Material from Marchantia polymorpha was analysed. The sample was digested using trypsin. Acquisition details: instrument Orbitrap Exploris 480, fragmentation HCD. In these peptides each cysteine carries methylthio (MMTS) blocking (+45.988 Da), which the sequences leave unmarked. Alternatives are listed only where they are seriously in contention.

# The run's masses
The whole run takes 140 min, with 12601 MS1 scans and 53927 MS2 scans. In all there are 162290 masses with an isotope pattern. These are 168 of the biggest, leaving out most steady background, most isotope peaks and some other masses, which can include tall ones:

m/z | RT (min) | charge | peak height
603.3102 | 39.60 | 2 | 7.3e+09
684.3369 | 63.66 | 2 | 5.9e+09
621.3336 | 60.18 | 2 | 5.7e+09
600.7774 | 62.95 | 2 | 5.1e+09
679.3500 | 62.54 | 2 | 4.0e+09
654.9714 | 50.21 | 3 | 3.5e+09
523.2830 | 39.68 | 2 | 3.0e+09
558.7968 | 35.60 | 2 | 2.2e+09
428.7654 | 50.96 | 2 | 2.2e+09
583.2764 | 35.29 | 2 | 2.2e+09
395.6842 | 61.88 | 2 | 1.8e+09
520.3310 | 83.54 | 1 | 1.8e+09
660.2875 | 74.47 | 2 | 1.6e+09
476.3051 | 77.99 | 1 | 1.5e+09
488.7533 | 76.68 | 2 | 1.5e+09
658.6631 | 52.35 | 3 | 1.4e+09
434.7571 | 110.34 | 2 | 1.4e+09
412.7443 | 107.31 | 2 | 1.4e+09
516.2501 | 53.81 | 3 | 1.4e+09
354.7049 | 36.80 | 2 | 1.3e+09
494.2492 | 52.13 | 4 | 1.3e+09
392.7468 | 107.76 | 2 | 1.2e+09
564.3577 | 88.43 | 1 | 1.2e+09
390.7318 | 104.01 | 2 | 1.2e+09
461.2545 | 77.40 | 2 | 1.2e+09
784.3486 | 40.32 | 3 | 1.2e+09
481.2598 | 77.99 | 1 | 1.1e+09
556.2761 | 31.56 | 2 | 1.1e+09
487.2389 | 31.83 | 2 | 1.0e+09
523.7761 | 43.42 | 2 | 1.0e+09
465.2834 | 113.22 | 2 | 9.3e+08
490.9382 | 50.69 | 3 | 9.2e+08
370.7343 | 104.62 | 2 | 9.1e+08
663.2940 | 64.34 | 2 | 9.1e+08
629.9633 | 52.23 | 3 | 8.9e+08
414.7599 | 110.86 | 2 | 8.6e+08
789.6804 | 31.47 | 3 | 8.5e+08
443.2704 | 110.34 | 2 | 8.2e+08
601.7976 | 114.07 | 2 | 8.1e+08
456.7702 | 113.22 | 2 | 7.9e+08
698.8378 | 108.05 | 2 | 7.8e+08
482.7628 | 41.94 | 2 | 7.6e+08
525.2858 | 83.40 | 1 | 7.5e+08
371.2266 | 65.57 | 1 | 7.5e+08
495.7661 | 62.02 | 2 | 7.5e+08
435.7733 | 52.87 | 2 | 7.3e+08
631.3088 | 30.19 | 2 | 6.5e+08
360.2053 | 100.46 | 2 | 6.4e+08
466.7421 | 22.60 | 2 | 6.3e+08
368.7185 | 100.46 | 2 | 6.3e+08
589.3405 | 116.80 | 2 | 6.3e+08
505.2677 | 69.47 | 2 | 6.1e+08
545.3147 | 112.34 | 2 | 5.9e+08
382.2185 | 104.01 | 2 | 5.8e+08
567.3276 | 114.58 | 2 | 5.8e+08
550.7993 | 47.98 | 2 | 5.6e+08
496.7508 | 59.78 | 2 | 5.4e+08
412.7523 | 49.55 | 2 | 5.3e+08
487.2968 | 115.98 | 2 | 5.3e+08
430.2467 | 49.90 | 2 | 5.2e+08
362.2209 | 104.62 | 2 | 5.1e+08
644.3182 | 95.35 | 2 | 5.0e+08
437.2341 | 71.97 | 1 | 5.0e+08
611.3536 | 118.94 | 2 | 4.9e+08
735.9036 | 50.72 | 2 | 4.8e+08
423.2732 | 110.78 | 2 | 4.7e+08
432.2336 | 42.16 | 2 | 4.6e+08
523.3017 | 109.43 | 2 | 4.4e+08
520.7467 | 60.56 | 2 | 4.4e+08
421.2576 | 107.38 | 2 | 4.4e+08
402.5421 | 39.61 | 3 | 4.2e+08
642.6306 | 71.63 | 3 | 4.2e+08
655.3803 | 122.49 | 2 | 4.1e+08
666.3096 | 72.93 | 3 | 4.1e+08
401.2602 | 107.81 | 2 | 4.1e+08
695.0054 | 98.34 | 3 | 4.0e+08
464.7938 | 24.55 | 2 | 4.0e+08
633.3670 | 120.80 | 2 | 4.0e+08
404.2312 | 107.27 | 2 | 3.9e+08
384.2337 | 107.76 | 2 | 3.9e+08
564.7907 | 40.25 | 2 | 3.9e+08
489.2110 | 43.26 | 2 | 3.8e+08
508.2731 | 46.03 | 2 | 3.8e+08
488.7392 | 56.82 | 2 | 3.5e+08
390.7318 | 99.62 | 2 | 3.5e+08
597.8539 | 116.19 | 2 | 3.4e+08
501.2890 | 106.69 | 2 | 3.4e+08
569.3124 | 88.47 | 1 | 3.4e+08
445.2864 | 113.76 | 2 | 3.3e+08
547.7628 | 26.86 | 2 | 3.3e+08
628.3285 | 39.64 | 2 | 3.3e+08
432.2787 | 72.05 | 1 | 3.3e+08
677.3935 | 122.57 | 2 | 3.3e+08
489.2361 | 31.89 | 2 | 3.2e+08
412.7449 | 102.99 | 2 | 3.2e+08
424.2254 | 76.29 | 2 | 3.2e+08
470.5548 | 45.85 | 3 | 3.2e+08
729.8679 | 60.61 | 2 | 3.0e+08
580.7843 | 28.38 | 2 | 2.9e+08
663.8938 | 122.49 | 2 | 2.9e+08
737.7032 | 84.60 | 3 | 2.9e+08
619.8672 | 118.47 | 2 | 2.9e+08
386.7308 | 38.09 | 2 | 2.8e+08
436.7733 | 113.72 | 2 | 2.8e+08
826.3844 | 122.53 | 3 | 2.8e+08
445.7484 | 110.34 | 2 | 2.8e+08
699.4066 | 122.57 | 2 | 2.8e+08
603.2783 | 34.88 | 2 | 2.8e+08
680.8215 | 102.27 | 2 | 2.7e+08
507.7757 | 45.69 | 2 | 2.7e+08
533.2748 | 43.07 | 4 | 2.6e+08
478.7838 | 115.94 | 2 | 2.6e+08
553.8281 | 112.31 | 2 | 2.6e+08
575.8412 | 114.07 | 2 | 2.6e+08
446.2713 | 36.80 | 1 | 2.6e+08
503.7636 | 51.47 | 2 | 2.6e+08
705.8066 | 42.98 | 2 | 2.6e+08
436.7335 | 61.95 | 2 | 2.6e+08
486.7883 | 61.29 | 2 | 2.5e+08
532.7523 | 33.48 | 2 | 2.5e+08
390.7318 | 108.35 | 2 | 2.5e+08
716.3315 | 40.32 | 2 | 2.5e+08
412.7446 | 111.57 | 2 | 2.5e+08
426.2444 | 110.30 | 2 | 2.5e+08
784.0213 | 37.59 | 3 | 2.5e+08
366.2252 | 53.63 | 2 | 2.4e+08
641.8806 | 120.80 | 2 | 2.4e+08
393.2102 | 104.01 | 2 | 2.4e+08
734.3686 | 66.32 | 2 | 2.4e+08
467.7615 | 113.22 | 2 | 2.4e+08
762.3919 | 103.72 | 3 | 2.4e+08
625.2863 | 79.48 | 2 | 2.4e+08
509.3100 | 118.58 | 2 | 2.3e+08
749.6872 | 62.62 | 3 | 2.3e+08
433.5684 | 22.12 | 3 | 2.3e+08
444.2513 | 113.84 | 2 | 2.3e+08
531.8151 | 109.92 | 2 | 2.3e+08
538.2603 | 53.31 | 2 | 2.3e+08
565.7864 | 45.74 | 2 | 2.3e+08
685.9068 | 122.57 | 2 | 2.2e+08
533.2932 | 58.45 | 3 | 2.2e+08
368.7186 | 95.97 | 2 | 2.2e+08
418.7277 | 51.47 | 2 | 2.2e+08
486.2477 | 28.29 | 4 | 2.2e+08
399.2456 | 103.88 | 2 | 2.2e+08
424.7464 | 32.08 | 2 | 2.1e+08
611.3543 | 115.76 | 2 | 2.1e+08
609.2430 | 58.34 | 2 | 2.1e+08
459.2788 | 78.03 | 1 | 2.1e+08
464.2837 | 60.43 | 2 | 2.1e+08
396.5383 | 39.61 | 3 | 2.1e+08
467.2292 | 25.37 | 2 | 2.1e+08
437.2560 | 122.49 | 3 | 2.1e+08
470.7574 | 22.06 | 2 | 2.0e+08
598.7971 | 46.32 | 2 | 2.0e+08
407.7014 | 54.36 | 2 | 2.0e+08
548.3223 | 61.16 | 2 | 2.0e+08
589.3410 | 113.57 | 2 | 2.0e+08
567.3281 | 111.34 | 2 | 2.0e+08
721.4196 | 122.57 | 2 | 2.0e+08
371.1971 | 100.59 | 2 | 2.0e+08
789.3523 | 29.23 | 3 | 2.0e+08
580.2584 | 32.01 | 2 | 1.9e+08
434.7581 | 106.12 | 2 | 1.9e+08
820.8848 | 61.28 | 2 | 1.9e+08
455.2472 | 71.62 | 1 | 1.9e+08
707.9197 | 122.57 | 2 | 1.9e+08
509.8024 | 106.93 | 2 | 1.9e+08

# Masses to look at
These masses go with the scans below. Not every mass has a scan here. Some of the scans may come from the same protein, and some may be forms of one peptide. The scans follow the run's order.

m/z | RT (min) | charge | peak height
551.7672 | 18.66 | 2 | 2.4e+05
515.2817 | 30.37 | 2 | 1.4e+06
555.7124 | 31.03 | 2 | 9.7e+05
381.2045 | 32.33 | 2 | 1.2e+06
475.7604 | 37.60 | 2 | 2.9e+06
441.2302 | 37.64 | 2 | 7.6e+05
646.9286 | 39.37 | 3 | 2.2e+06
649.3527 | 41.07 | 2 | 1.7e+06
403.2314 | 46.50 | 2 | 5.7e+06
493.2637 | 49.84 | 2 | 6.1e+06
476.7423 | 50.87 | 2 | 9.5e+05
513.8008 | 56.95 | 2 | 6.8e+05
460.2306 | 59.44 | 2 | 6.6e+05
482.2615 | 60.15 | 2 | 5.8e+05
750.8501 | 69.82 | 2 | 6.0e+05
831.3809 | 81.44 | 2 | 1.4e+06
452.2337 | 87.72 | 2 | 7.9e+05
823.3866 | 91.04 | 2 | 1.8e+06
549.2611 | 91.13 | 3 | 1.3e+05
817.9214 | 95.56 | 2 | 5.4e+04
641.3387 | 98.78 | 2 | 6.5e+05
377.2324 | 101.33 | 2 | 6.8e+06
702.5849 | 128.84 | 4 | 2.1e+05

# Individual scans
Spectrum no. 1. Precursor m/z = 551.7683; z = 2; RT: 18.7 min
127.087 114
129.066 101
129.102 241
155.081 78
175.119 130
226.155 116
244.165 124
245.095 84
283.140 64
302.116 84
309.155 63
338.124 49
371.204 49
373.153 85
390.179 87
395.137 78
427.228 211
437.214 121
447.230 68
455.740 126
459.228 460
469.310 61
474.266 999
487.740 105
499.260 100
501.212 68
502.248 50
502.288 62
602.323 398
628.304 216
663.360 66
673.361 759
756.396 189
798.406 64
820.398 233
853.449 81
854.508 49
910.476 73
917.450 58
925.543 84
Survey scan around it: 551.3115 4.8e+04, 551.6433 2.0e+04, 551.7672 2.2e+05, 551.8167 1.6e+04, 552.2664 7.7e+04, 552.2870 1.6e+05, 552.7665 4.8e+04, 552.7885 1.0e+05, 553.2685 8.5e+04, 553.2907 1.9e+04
Suggested sequence: GAGPM[+15.9949]AQPTTR
How sure: 99%
From: Exocyst complex component Sec6 (Mp_1g20220, A0AAF6AS71)
Explained peaks: 175.119 = y1; 474.266 = y4; 602.323 = y5; 673.361 = y6; 820.398 = y7; 917.450 = y8; 459.228 = y8++; 487.740 = y9++; 129.066 = b2; 283.140 = b4; 501.212 = b6; 756.396 = y7-CH4SO; 853.449 = y8-CH4SO; 427.228 = y8-CH4SO++; 910.476 = y9-CH4SO; 455.740 = y9-CH4SO++; 437.214 = b6-CH4SO; 127.087 = internal GP-CO; 155.081 = internal GP; 245.095 = internal PM[+15.9949]; 302.116 = internal GPM[+15.9949]; 373.153 = internal AGPM[+15.9949]

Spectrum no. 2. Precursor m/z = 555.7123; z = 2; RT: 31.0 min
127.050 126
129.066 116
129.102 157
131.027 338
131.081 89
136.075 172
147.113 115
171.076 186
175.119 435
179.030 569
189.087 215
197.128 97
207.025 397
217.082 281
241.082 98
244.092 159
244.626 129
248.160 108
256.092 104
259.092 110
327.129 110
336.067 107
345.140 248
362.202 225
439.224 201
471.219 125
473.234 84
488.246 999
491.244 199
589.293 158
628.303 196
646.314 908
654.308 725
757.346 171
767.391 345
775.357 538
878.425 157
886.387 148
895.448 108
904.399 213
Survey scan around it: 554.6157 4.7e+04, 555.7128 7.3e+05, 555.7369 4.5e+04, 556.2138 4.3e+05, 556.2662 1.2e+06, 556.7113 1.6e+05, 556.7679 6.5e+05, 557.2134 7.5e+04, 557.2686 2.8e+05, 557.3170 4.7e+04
Suggested sequence: GCEEGTPTDR
How sure: 99%
From: t-SNARE coiled-coil homology domain-containing protein (Mp_6g00050, A0AAF6BLX3)
Explained peaks: 175.119 = y1; 488.246 = y4; 589.293 = y5; 646.314 = y6; 775.357 = y7; 904.399 = y8; 207.025 = b2; 336.067 = b3; 471.219 = y4-NH3; 628.303 = y6-H2O; 757.346 = y7-H2O; 886.387 = y8-H2O; 179.030 = a2; 189.087 = internal TD-CO; 217.082 = internal TD; 241.082 = internal EE-H2O; 259.092 = internal EE

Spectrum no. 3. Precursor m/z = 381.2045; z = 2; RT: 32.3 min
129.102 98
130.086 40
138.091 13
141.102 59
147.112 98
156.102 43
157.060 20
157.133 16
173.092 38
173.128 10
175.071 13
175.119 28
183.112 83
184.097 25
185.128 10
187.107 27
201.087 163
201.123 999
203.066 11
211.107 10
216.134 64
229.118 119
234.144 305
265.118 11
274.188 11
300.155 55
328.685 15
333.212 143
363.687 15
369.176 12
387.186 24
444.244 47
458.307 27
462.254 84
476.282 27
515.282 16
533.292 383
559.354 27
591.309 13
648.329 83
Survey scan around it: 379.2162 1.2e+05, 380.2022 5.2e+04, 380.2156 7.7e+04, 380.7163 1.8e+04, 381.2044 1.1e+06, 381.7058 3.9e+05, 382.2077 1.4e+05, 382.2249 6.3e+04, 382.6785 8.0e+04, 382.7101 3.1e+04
Suggested sequence: DLAEVSK
How sure: 85%
Other contenders: something else (confidence 15%)
From: t-SNARE coiled-coil homology domain-containing protein (Mp_6g00050, A0AAF6BLX3)
Explained peaks: 147.112 = y1; 234.144 = y2; 333.212 = y3; 462.254 = y4; 533.292 = y5; 229.118 = b2; 300.155 = b3; 129.102 = y1-H2O; 130.086 = y1-NH3; 216.134 = y2-H2O; 444.244 = y4-H2O; 515.282 = y5-H2O; 211.107 = b2-H2O; 201.123 = a2; 157.133 = internal LA-CO; 173.092 = internal AE-CO; 185.128 = internal LA; 187.107 = internal VS; 201.087 = internal AE
Likely also present: IGDTSLR (2+, m/z 381.21): 175.119 = y1; 387.186 = b4; 476.282 = y4; 591.309 = y5; 648.329 = y6

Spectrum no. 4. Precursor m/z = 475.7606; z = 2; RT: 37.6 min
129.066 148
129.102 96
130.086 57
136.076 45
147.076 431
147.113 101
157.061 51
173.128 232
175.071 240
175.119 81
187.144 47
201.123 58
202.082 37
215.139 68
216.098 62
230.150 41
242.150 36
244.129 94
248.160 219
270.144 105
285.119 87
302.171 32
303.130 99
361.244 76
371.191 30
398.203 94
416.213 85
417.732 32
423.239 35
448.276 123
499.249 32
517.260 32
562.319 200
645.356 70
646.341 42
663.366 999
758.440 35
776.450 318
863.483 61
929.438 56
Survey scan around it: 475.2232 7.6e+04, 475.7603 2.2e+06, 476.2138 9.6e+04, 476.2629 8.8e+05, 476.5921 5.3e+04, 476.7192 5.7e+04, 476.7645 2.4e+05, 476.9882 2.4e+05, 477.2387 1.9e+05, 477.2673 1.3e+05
Suggested sequence: SSITNSLTK
How sure: 99%
From: t-SNARE coiled-coil homology domain-containing protein (Mp_6g00050, A0AAF6BLX3)
Explained peaks: 147.113 = y1; 248.160 = y2; 361.244 = y3; 448.276 = y4; 562.319 = y5; 663.366 = y6; 776.450 = y7; 863.483 = y8; 175.071 = b2; 129.102 = y1-H2O; 130.086 = y1-NH3; 230.150 = y2-H2O; 645.356 = y6-H2O; 646.341 = y6-NH3; 758.440 = y7-H2O; 423.239 = y8-H2O++; 157.061 = b2-H2O; 270.144 = b3-H2O; 371.191 = b4-H2O; 147.076 = a2; 173.128 = internal SI-CO; 187.144 = internal IT-CO; 201.123 = internal SI; 202.082 = internal NS; 215.139 = internal IT; 216.098 = internal TN; 285.119 = internal TNS-H2O; 302.171 = internal SIT; 303.130 = internal TNS; 416.213 = internal SITN

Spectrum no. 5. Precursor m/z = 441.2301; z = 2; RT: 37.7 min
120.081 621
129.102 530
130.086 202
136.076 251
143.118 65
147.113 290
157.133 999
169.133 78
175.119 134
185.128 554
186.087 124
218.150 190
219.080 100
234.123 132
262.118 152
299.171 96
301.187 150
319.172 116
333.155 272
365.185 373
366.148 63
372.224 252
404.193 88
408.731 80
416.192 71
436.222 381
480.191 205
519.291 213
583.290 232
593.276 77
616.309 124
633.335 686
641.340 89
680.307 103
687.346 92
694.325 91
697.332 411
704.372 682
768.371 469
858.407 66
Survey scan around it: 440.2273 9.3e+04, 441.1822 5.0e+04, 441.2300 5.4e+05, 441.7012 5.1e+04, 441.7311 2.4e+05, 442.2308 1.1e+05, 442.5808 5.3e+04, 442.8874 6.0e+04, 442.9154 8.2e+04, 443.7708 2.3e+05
Suggested sequence: IANFAM[+15.9949]AK
How sure: 99%
From: Uncharacterized protein (AXG93_4876s1090, A0A176WC36)
Explained peaks: 147.113 = y1; 218.150 = y2; 365.185 = y3; 436.222 = y4; 583.290 = y5; 697.332 = y6; 768.371 = y7; 185.128 = b2; 299.171 = b3; 129.102 = y1-H2O; 130.086 = y1-NH3; 301.187 = y3-CH4SO; 372.224 = y4-CH4SO; 519.291 = y5-CH4SO; 633.335 = y6-CH4SO; 680.307 = y6-NH3; 704.372 = y7-CH4SO; 157.133 = a2; 186.087 = internal AN; 219.080 = internal AM[+15.9949]; 234.123 = internal NF-CO; 262.118 = internal NF; 333.155 = internal ANF; 366.148 = internal FAM[+15.9949]; 404.193 = internal ANFA; 480.191 = internal NFAM[+15.9949]; 120.081 = immonium F

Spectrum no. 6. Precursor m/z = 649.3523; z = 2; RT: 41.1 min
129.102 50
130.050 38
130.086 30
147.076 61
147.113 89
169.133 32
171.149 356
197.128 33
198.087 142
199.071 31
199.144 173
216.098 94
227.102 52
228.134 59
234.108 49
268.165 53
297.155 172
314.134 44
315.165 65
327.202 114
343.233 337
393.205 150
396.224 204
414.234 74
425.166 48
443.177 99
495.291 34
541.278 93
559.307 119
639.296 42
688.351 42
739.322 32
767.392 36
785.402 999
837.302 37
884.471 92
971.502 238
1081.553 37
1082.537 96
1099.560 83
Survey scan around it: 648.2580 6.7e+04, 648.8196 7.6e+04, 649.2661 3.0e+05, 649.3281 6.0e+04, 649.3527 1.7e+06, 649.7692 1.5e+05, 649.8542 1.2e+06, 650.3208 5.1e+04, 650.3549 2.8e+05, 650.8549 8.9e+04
Suggested sequence: VVQSVPESEPVK
How sure: 99%
From: Uncharacterized protein (AXG93_3137s1120, A0A176W569)
Explained peaks: 147.113 = y1; 343.233 = y3; 559.307 = y5; 688.351 = y6; 785.402 = y7; 393.205 = y7++; 884.471 = y8; 971.502 = y9; 1099.560 = y10; 199.144 = b2; 327.202 = b3; 414.234 = b4; 129.102 = y1-H2O; 130.086 = y1-NH3; 767.392 = y7-H2O; 1081.553 = y10-H2O; 1082.537 = y10-NH3; 541.278 = y10-H2O++; 396.224 = b4-H2O; 495.291 = b5-H2O; 171.149 = a2; 169.133 = internal VP-CO; 197.128 = internal VP; 198.087 = internal QS-H2O; 216.098 = internal QS; 227.102 = internal PE; 228.134 = internal VQ; 297.155 = internal VQS-H2O; 314.134 = internal PES; 315.165 = internal VQS; 443.177 = internal PESE; 639.296 = internal PESEPV

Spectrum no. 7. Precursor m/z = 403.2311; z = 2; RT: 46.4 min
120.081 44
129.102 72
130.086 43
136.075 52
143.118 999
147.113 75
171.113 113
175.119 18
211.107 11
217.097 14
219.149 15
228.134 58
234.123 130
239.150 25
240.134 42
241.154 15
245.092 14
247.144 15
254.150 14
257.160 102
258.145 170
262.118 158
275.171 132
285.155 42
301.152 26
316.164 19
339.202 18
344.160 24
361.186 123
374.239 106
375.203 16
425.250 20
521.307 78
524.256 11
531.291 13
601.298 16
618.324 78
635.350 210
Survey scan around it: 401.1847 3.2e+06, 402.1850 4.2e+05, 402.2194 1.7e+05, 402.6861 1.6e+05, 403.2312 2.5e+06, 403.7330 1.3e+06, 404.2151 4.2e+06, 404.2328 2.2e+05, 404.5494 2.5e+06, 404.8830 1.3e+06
Suggested sequence: GINFVQK
How sure: 99%
From: Malate dehydrogenase (AXG93_3384s1160, A0A176WH29)
Explained peaks: 147.113 = y1; 275.171 = y2; 374.239 = y3; 521.307 = y4; 635.350 = y5; 171.113 = b2; 285.155 = b3; 531.291 = b5; 129.102 = y1-H2O; 130.086 = y1-NH3; 258.145 = y2-NH3; 618.324 = y5-NH3; 143.118 = a2; 257.160 = a3; 219.149 = internal FV-CO; 228.134 = internal IN; 234.123 = internal NF-CO; 247.144 = internal FV; 262.118 = internal NF; 361.186 = internal NFV; 375.203 = internal INF; 120.081 = immonium F

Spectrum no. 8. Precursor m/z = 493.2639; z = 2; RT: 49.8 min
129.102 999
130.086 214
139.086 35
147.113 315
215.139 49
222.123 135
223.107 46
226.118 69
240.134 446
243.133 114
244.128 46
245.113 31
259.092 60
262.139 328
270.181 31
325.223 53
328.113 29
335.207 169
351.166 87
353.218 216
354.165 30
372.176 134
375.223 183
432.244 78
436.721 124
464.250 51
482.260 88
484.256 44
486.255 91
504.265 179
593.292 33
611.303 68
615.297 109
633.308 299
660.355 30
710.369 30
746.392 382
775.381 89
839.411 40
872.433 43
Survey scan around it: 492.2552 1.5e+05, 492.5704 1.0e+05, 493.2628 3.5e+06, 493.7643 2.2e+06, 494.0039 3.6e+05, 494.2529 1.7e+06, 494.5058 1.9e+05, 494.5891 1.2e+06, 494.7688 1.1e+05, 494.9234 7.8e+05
Suggested sequence: [-17.0265]-QKLEELDK
How sure: 99%
From: t-SNARE coiled-coil homology domain-containing protein (Mp_6g00050, A0AAF6BLX3)
Explained peaks: 147.113 = y1; 262.139 = y2; 375.223 = y3; 504.265 = y4; 633.308 = y5; 746.392 = y6; 240.134 = b2; 353.218 = b3; 482.260 = b4; 611.303 = b5; 839.411 = b7; 129.102 = y1-H2O; 130.086 = y1-NH3; 244.128 = y2-H2O; 245.113 = y2-NH3; 486.255 = y4-H2O; 615.297 = y5-H2O; 222.123 = b2-H2O; 223.107 = b2-NH3; 335.207 = b3-H2O; 464.250 = b4-H2O; 593.292 = b5-H2O; 325.223 = a3; 484.256 = precursor-H2O++; 215.139 = internal LE-CO; 243.133 = internal LE; 259.092 = internal EE; 354.165 = internal LEE-H2O; 372.176 = internal LEE
Likely also present: LPDDLPTSK (2+, m/z 493.26): 432.244 = y4; 660.355 = y6; 775.381 = y7; 872.433 = y8

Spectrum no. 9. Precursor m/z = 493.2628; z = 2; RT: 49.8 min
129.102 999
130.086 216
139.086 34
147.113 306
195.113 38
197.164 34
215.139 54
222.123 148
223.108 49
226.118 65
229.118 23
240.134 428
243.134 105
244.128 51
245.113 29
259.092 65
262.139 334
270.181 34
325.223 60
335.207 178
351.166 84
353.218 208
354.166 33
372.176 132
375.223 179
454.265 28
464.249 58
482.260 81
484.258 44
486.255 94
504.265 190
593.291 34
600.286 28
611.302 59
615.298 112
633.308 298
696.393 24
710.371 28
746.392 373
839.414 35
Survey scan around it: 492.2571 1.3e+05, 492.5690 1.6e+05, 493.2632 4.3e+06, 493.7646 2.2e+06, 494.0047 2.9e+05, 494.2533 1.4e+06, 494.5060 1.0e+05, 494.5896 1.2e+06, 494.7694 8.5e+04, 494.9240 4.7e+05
Same precursor as scan 8 and at about the same time. Shared peaks include that scan's b5, b7, y1, y2, y3, y4, y5 and y6.
Suggested sequence: [-17.0265]-QKLEELDK
How sure: 99%
From: t-SNARE coiled-coil homology domain-containing protein (Mp_6g00050, A0AAF6BLX3)
Explained peaks: 147.113 = y1; 262.139 = y2; 375.223 = y3; 504.265 = y4; 633.308 = y5; 746.392 = y6; 240.134 = b2; 353.218 = b3; 482.260 = b4; 611.302 = b5; 839.414 = b7; 129.102 = y1-H2O; 130.086 = y1-NH3; 244.128 = y2-H2O; 245.113 = y2-NH3; 486.255 = y4-H2O; 615.298 = y5-H2O; 222.123 = b2-H2O; 223.108 = b2-NH3; 335.207 = b3-H2O; 464.249 = b4-H2O; 593.291 = b5-H2O; 325.223 = a3; 454.265 = a4; 484.258 = precursor-H2O++; 215.139 = internal LE-CO; 229.118 = internal LD; 243.134 = internal LE; 259.092 = internal EE; 354.166 = internal LEE-H2O; 372.176 = internal LEE

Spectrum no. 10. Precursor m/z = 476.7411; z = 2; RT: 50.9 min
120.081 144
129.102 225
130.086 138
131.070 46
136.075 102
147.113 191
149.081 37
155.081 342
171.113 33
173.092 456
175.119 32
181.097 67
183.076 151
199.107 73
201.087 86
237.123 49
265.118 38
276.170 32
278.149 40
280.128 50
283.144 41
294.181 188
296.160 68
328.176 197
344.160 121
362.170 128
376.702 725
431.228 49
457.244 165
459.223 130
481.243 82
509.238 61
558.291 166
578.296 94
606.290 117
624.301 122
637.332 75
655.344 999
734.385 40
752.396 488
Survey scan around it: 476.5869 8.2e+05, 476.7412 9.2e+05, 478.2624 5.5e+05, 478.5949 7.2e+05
Suggested sequence: EAPPTYFK
How sure: 99%
From: V-type proton ATPase subunit a (AXG93_1971s1020, A0A176WJ14)
Explained peaks: 147.113 = y1; 294.181 = y2; 457.244 = y3; 558.291 = y4; 655.344 = y5; 328.176 = y5++; 752.396 = y6; 376.702 = y6++; 201.087 = b2; 129.102 = y1-H2O; 130.086 = y1-NH3; 276.170 = y2-H2O; 637.332 = y5-H2O; 734.385 = y6-H2O; 183.076 = b2-H2O; 280.128 = b3-H2O; 173.092 = a2; 171.113 = internal PT-CO; 181.097 = internal PT-H2O; 199.107 = internal PT; 237.123 = internal TY-CO; 265.118 = internal TY; 278.149 = internal PPT-H2O; 296.160 = internal PPT; 344.160 = internal PTY-H2O; 362.170 = internal PTY; 459.223 = internal PPTY; 509.238 = internal PTYF; 606.290 = internal PPTYF; 120.081 = immonium F; 136.075 = immonium Y

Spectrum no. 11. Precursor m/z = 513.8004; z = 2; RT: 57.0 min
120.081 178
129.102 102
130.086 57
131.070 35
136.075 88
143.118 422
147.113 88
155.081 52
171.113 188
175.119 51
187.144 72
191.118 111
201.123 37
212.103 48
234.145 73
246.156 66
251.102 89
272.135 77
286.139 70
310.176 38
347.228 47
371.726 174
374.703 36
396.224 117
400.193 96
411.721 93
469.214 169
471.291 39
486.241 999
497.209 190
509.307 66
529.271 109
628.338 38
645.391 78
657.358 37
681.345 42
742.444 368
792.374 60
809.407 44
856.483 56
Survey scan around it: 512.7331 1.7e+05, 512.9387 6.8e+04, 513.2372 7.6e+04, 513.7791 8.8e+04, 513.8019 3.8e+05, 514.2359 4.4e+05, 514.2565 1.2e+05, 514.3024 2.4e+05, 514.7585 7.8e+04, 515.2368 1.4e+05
Suggested sequence: GLNPGLQISK
How sure: 99%
From: Succinate dehydrogenase [ubiquinone] iron-sulfur subunit, mitochondrial (AXG93_2278s1690, A0A176WFR5)
Explained peaks: 147.113 = y1; 234.145 = y2; 347.228 = y3; 645.391 = y6; 742.444 = y7; 371.726 = y7++; 856.483 = y8; 171.113 = b2; 129.102 = y1-H2O; 130.086 = y1-NH3; 143.118 = a2; 396.224 = internal PGLQ; 509.307 = internal PGLQI

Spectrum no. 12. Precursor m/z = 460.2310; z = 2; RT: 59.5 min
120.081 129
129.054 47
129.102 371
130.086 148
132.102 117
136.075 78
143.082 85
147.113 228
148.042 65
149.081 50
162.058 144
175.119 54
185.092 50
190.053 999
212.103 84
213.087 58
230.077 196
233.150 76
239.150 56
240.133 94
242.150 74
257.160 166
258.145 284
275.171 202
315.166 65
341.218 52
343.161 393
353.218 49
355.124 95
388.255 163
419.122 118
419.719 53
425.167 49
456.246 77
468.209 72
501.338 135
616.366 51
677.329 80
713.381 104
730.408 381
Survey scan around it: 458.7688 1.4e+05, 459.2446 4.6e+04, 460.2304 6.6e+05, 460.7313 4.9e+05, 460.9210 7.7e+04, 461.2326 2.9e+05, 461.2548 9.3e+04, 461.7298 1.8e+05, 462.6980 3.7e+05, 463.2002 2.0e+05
Suggested sequence: [+42.0106]-M[+15.9949]NDLLQK
How sure: 99%
From: t-SNARE coiled-coil homology domain-containing protein (Mp_6g00050, A0AAF6BLX3)
Explained peaks: 147.113 = y1; 275.171 = y2; 388.255 = y3; 501.338 = y4; 616.366 = y5; 730.408 = y6; 190.053 = b1; 419.122 = b3; 129.102 = y1-H2O; 130.086 = y1-NH3; 257.160 = y2-H2O; 258.145 = y2-NH3; 713.381 = y6-NH3; 355.124 = b3-CH4SO; 468.209 = b4-CH4SO; 162.058 = a1; 230.077 = internal ND; 242.150 = internal LQ; 343.161 = internal NDL; 456.246 = internal NDLL

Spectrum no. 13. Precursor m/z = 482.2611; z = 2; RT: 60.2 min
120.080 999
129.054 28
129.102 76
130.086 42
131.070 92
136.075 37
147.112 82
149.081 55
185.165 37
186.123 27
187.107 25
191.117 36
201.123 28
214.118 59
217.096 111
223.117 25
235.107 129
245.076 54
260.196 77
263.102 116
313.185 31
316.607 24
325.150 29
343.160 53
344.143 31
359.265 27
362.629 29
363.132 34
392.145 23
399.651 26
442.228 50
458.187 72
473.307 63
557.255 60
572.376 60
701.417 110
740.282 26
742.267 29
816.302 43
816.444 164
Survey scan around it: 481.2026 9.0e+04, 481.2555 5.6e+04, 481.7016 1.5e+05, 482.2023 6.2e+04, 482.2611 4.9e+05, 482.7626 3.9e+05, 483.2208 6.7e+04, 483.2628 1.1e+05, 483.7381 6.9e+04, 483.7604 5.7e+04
Suggested sequence: FDEVNVIK
How sure: 99%
From: t-SNARE coiled-coil homology domain-containing protein (Mp_6g00050, A0AAF6BLX3)
Explained peaks: 147.112 = y1; 260.196 = y2; 359.265 = y3; 473.307 = y4; 572.376 = y5; 701.417 = y6; 816.444 = y7; 263.102 = b2; 392.145 = b3; 129.102 = y1-H2O; 130.086 = y1-NH3; 235.107 = a2; 186.123 = internal VN-CO; 214.118 = internal VN; 245.076 = internal DE; 313.185 = internal VNV; 325.150 = internal EVN-H2O; 343.160 = internal EVN; 344.143 = internal DEV; 442.228 = internal EVNV; 458.187 = internal DEVN; 120.080 = immonium F

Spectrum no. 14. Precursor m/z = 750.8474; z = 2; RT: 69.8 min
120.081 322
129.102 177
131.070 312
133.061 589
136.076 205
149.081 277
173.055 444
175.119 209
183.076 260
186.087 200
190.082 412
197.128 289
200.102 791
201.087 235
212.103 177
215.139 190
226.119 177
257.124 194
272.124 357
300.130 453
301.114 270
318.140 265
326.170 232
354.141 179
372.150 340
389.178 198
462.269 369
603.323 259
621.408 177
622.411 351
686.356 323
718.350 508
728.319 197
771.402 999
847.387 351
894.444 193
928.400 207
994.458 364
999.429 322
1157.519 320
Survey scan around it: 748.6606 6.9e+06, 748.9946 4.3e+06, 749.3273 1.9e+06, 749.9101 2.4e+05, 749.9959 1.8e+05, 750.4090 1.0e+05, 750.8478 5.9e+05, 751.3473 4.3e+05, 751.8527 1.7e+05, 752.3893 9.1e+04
Suggested sequence: LTEYFEDVNNTR
How sure: 99%
From: Exocyst complex component Sec6 (Mp_1g20220, A0AAF6AS71)
Explained peaks: 175.119 = y1; 603.323 = y5; 718.350 = y6; 847.387 = y7; 994.458 = y8; 1157.519 = y9; 215.139 = b2; 197.128 = b2-H2O; 326.170 = b3-H2O; 120.081 = immonium F; 136.076 = immonium Y

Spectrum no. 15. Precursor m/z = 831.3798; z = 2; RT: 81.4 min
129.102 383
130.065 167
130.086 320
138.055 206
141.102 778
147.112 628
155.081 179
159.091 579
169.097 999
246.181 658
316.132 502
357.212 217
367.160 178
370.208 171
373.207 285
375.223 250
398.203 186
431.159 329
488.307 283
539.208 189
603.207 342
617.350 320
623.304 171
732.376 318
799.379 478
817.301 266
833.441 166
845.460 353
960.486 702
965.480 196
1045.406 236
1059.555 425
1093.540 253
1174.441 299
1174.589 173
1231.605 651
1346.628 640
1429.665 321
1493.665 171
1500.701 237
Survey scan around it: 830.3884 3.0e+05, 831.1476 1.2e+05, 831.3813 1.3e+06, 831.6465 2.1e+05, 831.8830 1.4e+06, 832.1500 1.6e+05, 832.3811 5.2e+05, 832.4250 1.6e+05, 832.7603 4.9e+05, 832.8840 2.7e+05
Suggested sequence: PAM[+15.9949]DGDVDLDELEVK
How sure: 99%
From: V-type proton ATPase subunit a (AXG93_1971s1020, A0A176WJ14)
Explained peaks: 147.112 = y1; 246.181 = y2; 375.223 = y3; 488.307 = y4; 617.350 = y5; 732.376 = y6; 845.460 = y7; 960.486 = y8; 1059.555 = y9; 1174.589 = y10; 1231.605 = y11; 1346.628 = y12; 1493.665 = y13; 169.097 = b2; 316.132 = b3; 431.159 = b4; 603.207 = b6; 817.301 = b8; 1045.406 = b10; 129.102 = y1-H2O; 130.086 = y1-NH3; 357.212 = y3-H2O; 1429.665 = y13-CH4SO; 1500.701 = y14-CH4SO; 367.160 = b4-CH4SO; 539.208 = b6-CH4SO; 141.102 = a2; 799.379 = precursor-CH4SO++

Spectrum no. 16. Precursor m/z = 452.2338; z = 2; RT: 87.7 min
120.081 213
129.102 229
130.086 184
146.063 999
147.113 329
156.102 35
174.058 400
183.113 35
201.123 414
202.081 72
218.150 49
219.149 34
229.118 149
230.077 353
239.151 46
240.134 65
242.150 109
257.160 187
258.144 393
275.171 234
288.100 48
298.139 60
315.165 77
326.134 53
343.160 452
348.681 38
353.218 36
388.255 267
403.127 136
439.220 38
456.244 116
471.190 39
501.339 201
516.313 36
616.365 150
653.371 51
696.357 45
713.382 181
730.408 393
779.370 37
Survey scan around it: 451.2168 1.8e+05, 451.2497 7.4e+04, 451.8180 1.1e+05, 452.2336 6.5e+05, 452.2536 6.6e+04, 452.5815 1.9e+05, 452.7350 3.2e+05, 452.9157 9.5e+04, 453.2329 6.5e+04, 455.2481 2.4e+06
Compared with scan 12, this peptide measures about 15.99 Da lighter. Recurring here: scan 12's y1, y2, y3, y4, y5 and y6. Moved by the same mass: scan 12's b1 to 174.058, b3 to 403.127.
Suggested sequence: [+42.0106]-MNDLLQK
How sure: 99%
From: t-SNARE coiled-coil homology domain-containing protein (Mp_6g00050, A0AAF6BLX3)
Explained peaks: 147.113 = y1; 275.171 = y2; 388.255 = y3; 501.339 = y4; 616.365 = y5; 730.408 = y6; 174.058 = b1; 288.100 = b2; 403.127 = b3; 129.102 = y1-H2O; 130.086 = y1-NH3; 257.160 = y2-H2O; 258.144 = y2-NH3; 713.382 = y6-NH3; 146.063 = a1; 201.123 = internal DL-CO; 202.081 = internal ND-CO; 229.118 = internal DL; 230.077 = internal ND; 242.150 = internal LQ; 343.160 = internal NDL; 456.244 = internal NDLL

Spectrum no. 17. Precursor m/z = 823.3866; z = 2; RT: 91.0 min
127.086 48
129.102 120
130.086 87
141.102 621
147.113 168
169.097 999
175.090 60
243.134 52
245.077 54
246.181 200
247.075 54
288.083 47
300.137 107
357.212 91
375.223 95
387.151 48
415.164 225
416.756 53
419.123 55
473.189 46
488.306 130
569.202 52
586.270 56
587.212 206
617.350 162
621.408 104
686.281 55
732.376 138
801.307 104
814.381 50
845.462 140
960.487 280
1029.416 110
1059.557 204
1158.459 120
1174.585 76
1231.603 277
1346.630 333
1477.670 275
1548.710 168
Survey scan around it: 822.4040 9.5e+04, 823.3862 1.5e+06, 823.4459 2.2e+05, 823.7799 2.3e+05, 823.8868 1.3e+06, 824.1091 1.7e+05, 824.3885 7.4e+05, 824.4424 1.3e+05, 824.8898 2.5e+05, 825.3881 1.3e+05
Against scan 15, this peptide measures about 15.99 Da lighter. The peaks in common include that scan's y5, y6, y7, y8, y9, y10, y11 and y12. Moved by the same mass: scan 15's b3 to 300.137, b4 to 415.164, b6 to 587.212, b8 to 801.307, b10 to 1029.416.
Suggested sequence: PAMDGDVDLDELEVK
How sure: 99%
From: V-type proton ATPase subunit a (AXG93_1971s1020, A0A176WJ14)
Explained peaks: 147.113 = y1; 246.181 = y2; 375.223 = y3; 488.306 = y4; 617.350 = y5; 732.376 = y6; 845.462 = y7; 960.487 = y8; 1059.557 = y9; 1174.585 = y10; 1231.603 = y11; 1346.630 = y12; 1477.670 = y13; 1548.710 = y14; 169.097 = b2; 300.137 = b3; 415.164 = b4; 587.212 = b6; 686.281 = b7; 801.307 = b8; 1029.416 = b10; 1158.459 = b11; 129.102 = y1-H2O; 130.086 = y1-NH3; 357.212 = y3-H2O; 569.202 = b6-H2O; 141.102 = a2; 814.381 = precursor-H2O++; 243.134 = internal EL; 245.077 = internal DE; 247.075 = internal MD; 288.083 = internal DGD; 387.151 = internal DGDV; 419.123 = internal MDGD; 473.189 = internal DLDE

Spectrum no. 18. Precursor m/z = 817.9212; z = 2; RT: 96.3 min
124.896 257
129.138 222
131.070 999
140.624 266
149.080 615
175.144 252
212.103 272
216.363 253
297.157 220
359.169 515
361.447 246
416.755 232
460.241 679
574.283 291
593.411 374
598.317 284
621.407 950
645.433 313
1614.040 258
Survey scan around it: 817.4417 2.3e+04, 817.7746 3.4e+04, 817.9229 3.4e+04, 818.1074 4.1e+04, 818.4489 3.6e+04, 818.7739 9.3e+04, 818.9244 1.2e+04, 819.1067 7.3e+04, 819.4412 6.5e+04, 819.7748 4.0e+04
Suggested sequence: unknown

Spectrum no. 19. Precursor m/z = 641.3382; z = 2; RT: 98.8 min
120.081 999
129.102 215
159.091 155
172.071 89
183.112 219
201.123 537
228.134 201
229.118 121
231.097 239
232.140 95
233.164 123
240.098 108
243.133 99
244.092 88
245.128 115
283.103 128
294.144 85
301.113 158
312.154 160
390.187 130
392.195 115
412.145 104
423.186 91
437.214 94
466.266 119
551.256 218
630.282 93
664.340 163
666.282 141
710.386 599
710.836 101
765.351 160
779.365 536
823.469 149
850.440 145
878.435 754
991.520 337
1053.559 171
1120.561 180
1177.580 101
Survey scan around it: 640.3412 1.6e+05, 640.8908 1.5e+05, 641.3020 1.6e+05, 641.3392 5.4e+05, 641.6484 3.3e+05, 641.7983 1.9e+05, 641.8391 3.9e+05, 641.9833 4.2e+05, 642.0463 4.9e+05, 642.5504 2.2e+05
Suggested sequence: EVTELPFFATK
How sure: 85%
Other contenders: something else (confidence 15%)
From: Malate dehydrogenase (AXG93_3384s1160, A0A176WH29)
Explained peaks: 466.266 = y4; 710.386 = y6; 823.469 = y7; 1053.559 = y9; 229.118 = b2; 129.102 = y1-H2O; 312.154 = b3-H2O; 201.123 = a2; 392.195 = internal PFF; 120.081 = immonium F

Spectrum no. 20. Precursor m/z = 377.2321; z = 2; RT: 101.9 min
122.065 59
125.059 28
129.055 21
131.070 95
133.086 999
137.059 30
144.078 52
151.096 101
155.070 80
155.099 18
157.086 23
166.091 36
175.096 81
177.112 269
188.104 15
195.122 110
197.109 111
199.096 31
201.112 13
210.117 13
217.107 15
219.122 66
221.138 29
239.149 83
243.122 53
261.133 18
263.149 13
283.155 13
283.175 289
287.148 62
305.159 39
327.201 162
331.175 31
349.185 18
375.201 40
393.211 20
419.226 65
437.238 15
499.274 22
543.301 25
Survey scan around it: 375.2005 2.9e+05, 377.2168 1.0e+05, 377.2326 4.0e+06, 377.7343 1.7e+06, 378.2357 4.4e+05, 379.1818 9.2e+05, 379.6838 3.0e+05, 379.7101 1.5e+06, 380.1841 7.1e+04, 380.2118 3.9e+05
Suggested sequence: none found

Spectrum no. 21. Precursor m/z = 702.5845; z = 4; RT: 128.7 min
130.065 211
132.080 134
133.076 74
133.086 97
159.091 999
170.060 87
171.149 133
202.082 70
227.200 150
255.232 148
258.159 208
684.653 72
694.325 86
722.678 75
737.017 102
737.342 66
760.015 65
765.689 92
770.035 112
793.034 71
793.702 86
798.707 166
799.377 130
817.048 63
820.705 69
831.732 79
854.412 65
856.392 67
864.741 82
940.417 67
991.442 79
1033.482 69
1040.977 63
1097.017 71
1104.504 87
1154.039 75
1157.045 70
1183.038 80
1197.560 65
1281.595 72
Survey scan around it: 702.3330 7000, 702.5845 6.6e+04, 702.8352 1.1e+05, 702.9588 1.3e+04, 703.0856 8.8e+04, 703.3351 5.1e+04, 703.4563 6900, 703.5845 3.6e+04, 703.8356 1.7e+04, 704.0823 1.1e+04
Suggested sequence: no reliable match

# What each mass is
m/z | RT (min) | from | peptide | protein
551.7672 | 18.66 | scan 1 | GAGPM[+15.9949]AQPTTR | Exocyst complex component Sec6 (A0AAF6AS71)
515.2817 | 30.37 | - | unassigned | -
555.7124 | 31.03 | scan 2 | GCEEGTPTDR | t-SNARE coiled-coil homology domain-containing protein (A0AAF6BLX3)
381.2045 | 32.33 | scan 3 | DLAEVSK | t-SNARE coiled-coil homology domain-containing protein (A0AAF6BLX3)
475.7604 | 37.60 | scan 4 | SSITNSLTK | t-SNARE coiled-coil homology domain-containing protein (A0AAF6BLX3)
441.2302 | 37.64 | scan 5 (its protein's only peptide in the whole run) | IANFAM[+15.9949]AK | Uncharacterized protein (A0A176WC36) (rests on one peptide)
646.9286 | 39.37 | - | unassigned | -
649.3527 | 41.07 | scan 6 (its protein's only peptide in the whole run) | VVQSVPESEPVK | Uncharacterized protein (A0A176W569) (rests on one peptide)
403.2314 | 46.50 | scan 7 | GINFVQK | Malate dehydrogenase (A0A176WH29)
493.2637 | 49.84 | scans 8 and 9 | [-17.0265]-QKLEELDK | t-SNARE coiled-coil homology domain-containing protein (A0AAF6BLX3)
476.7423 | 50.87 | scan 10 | EAPPTYFK | V-type proton ATPase subunit a (A0A176WJ14)
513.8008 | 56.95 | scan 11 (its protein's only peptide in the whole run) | GLNPGLQISK | Succinate dehydrogenase [ubiquinone] iron-sulfur subunit, mitochondrial (A0A176WFR5) (rests on one peptide)
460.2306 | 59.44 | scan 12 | [+42.0106]-M[+15.9949]NDLLQK | t-SNARE coiled-coil homology domain-containing protein (A0AAF6BLX3)
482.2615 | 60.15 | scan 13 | FDEVNVIK | t-SNARE coiled-coil homology domain-containing protein (A0AAF6BLX3)
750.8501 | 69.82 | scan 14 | LTEYFEDVNNTR | Exocyst complex component Sec6 (A0AAF6AS71)
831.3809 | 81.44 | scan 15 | PAM[+15.9949]DGDVDLDELEVK | V-type proton ATPase subunit a (A0A176WJ14)
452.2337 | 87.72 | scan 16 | [+42.0106]-MNDLLQK | t-SNARE coiled-coil homology domain-containing protein (A0AAF6BLX3)
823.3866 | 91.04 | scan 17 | PAMDGDVDLDELEVK | V-type proton ATPase subunit a (A0A176WJ14)
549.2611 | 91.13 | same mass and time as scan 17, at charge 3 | PAMDGDVDLDELEVK | V-type proton ATPase subunit a (A0A176WJ14)
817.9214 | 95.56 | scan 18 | unassigned | -
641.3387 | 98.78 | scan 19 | EVTELPFFATK | Malate dehydrogenase (A0A176WH29)
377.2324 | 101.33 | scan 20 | unassigned | -
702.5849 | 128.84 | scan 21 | unassigned | -

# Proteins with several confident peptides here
- Scans 1 and 14: 2 peptides of Exocyst complex component Sec6 (Mp_1g20220, A0AAF6AS71). These scans cover residues 172-183 and 234-244 of its 763 residues.
- Scans 2, 3, 4, 8, 9, 12, 13 and 16: 6 peptides of t-SNARE coiled-coil homology domain-containing protein (Mp_6g00050, A0AAF6BLX3). These scans cover residues 1-7, 43-50, 89-95, 102-109, 119-128 and 131-139 of its 306 residues.
- Scans 7 and 19: 2 peptides of Malate dehydrogenase (AXG93_3384s1160, A0A176WH29). These scans cover residues 295-305 and 344-350 of its 353 residues.
- Scans 10, 15 and 17: 2 peptides of V-type proton ATPase subunit a (AXG93_1971s1020, A0A176WJ14). These scans cover residues 85-99 and 374-381 of its 815 residues.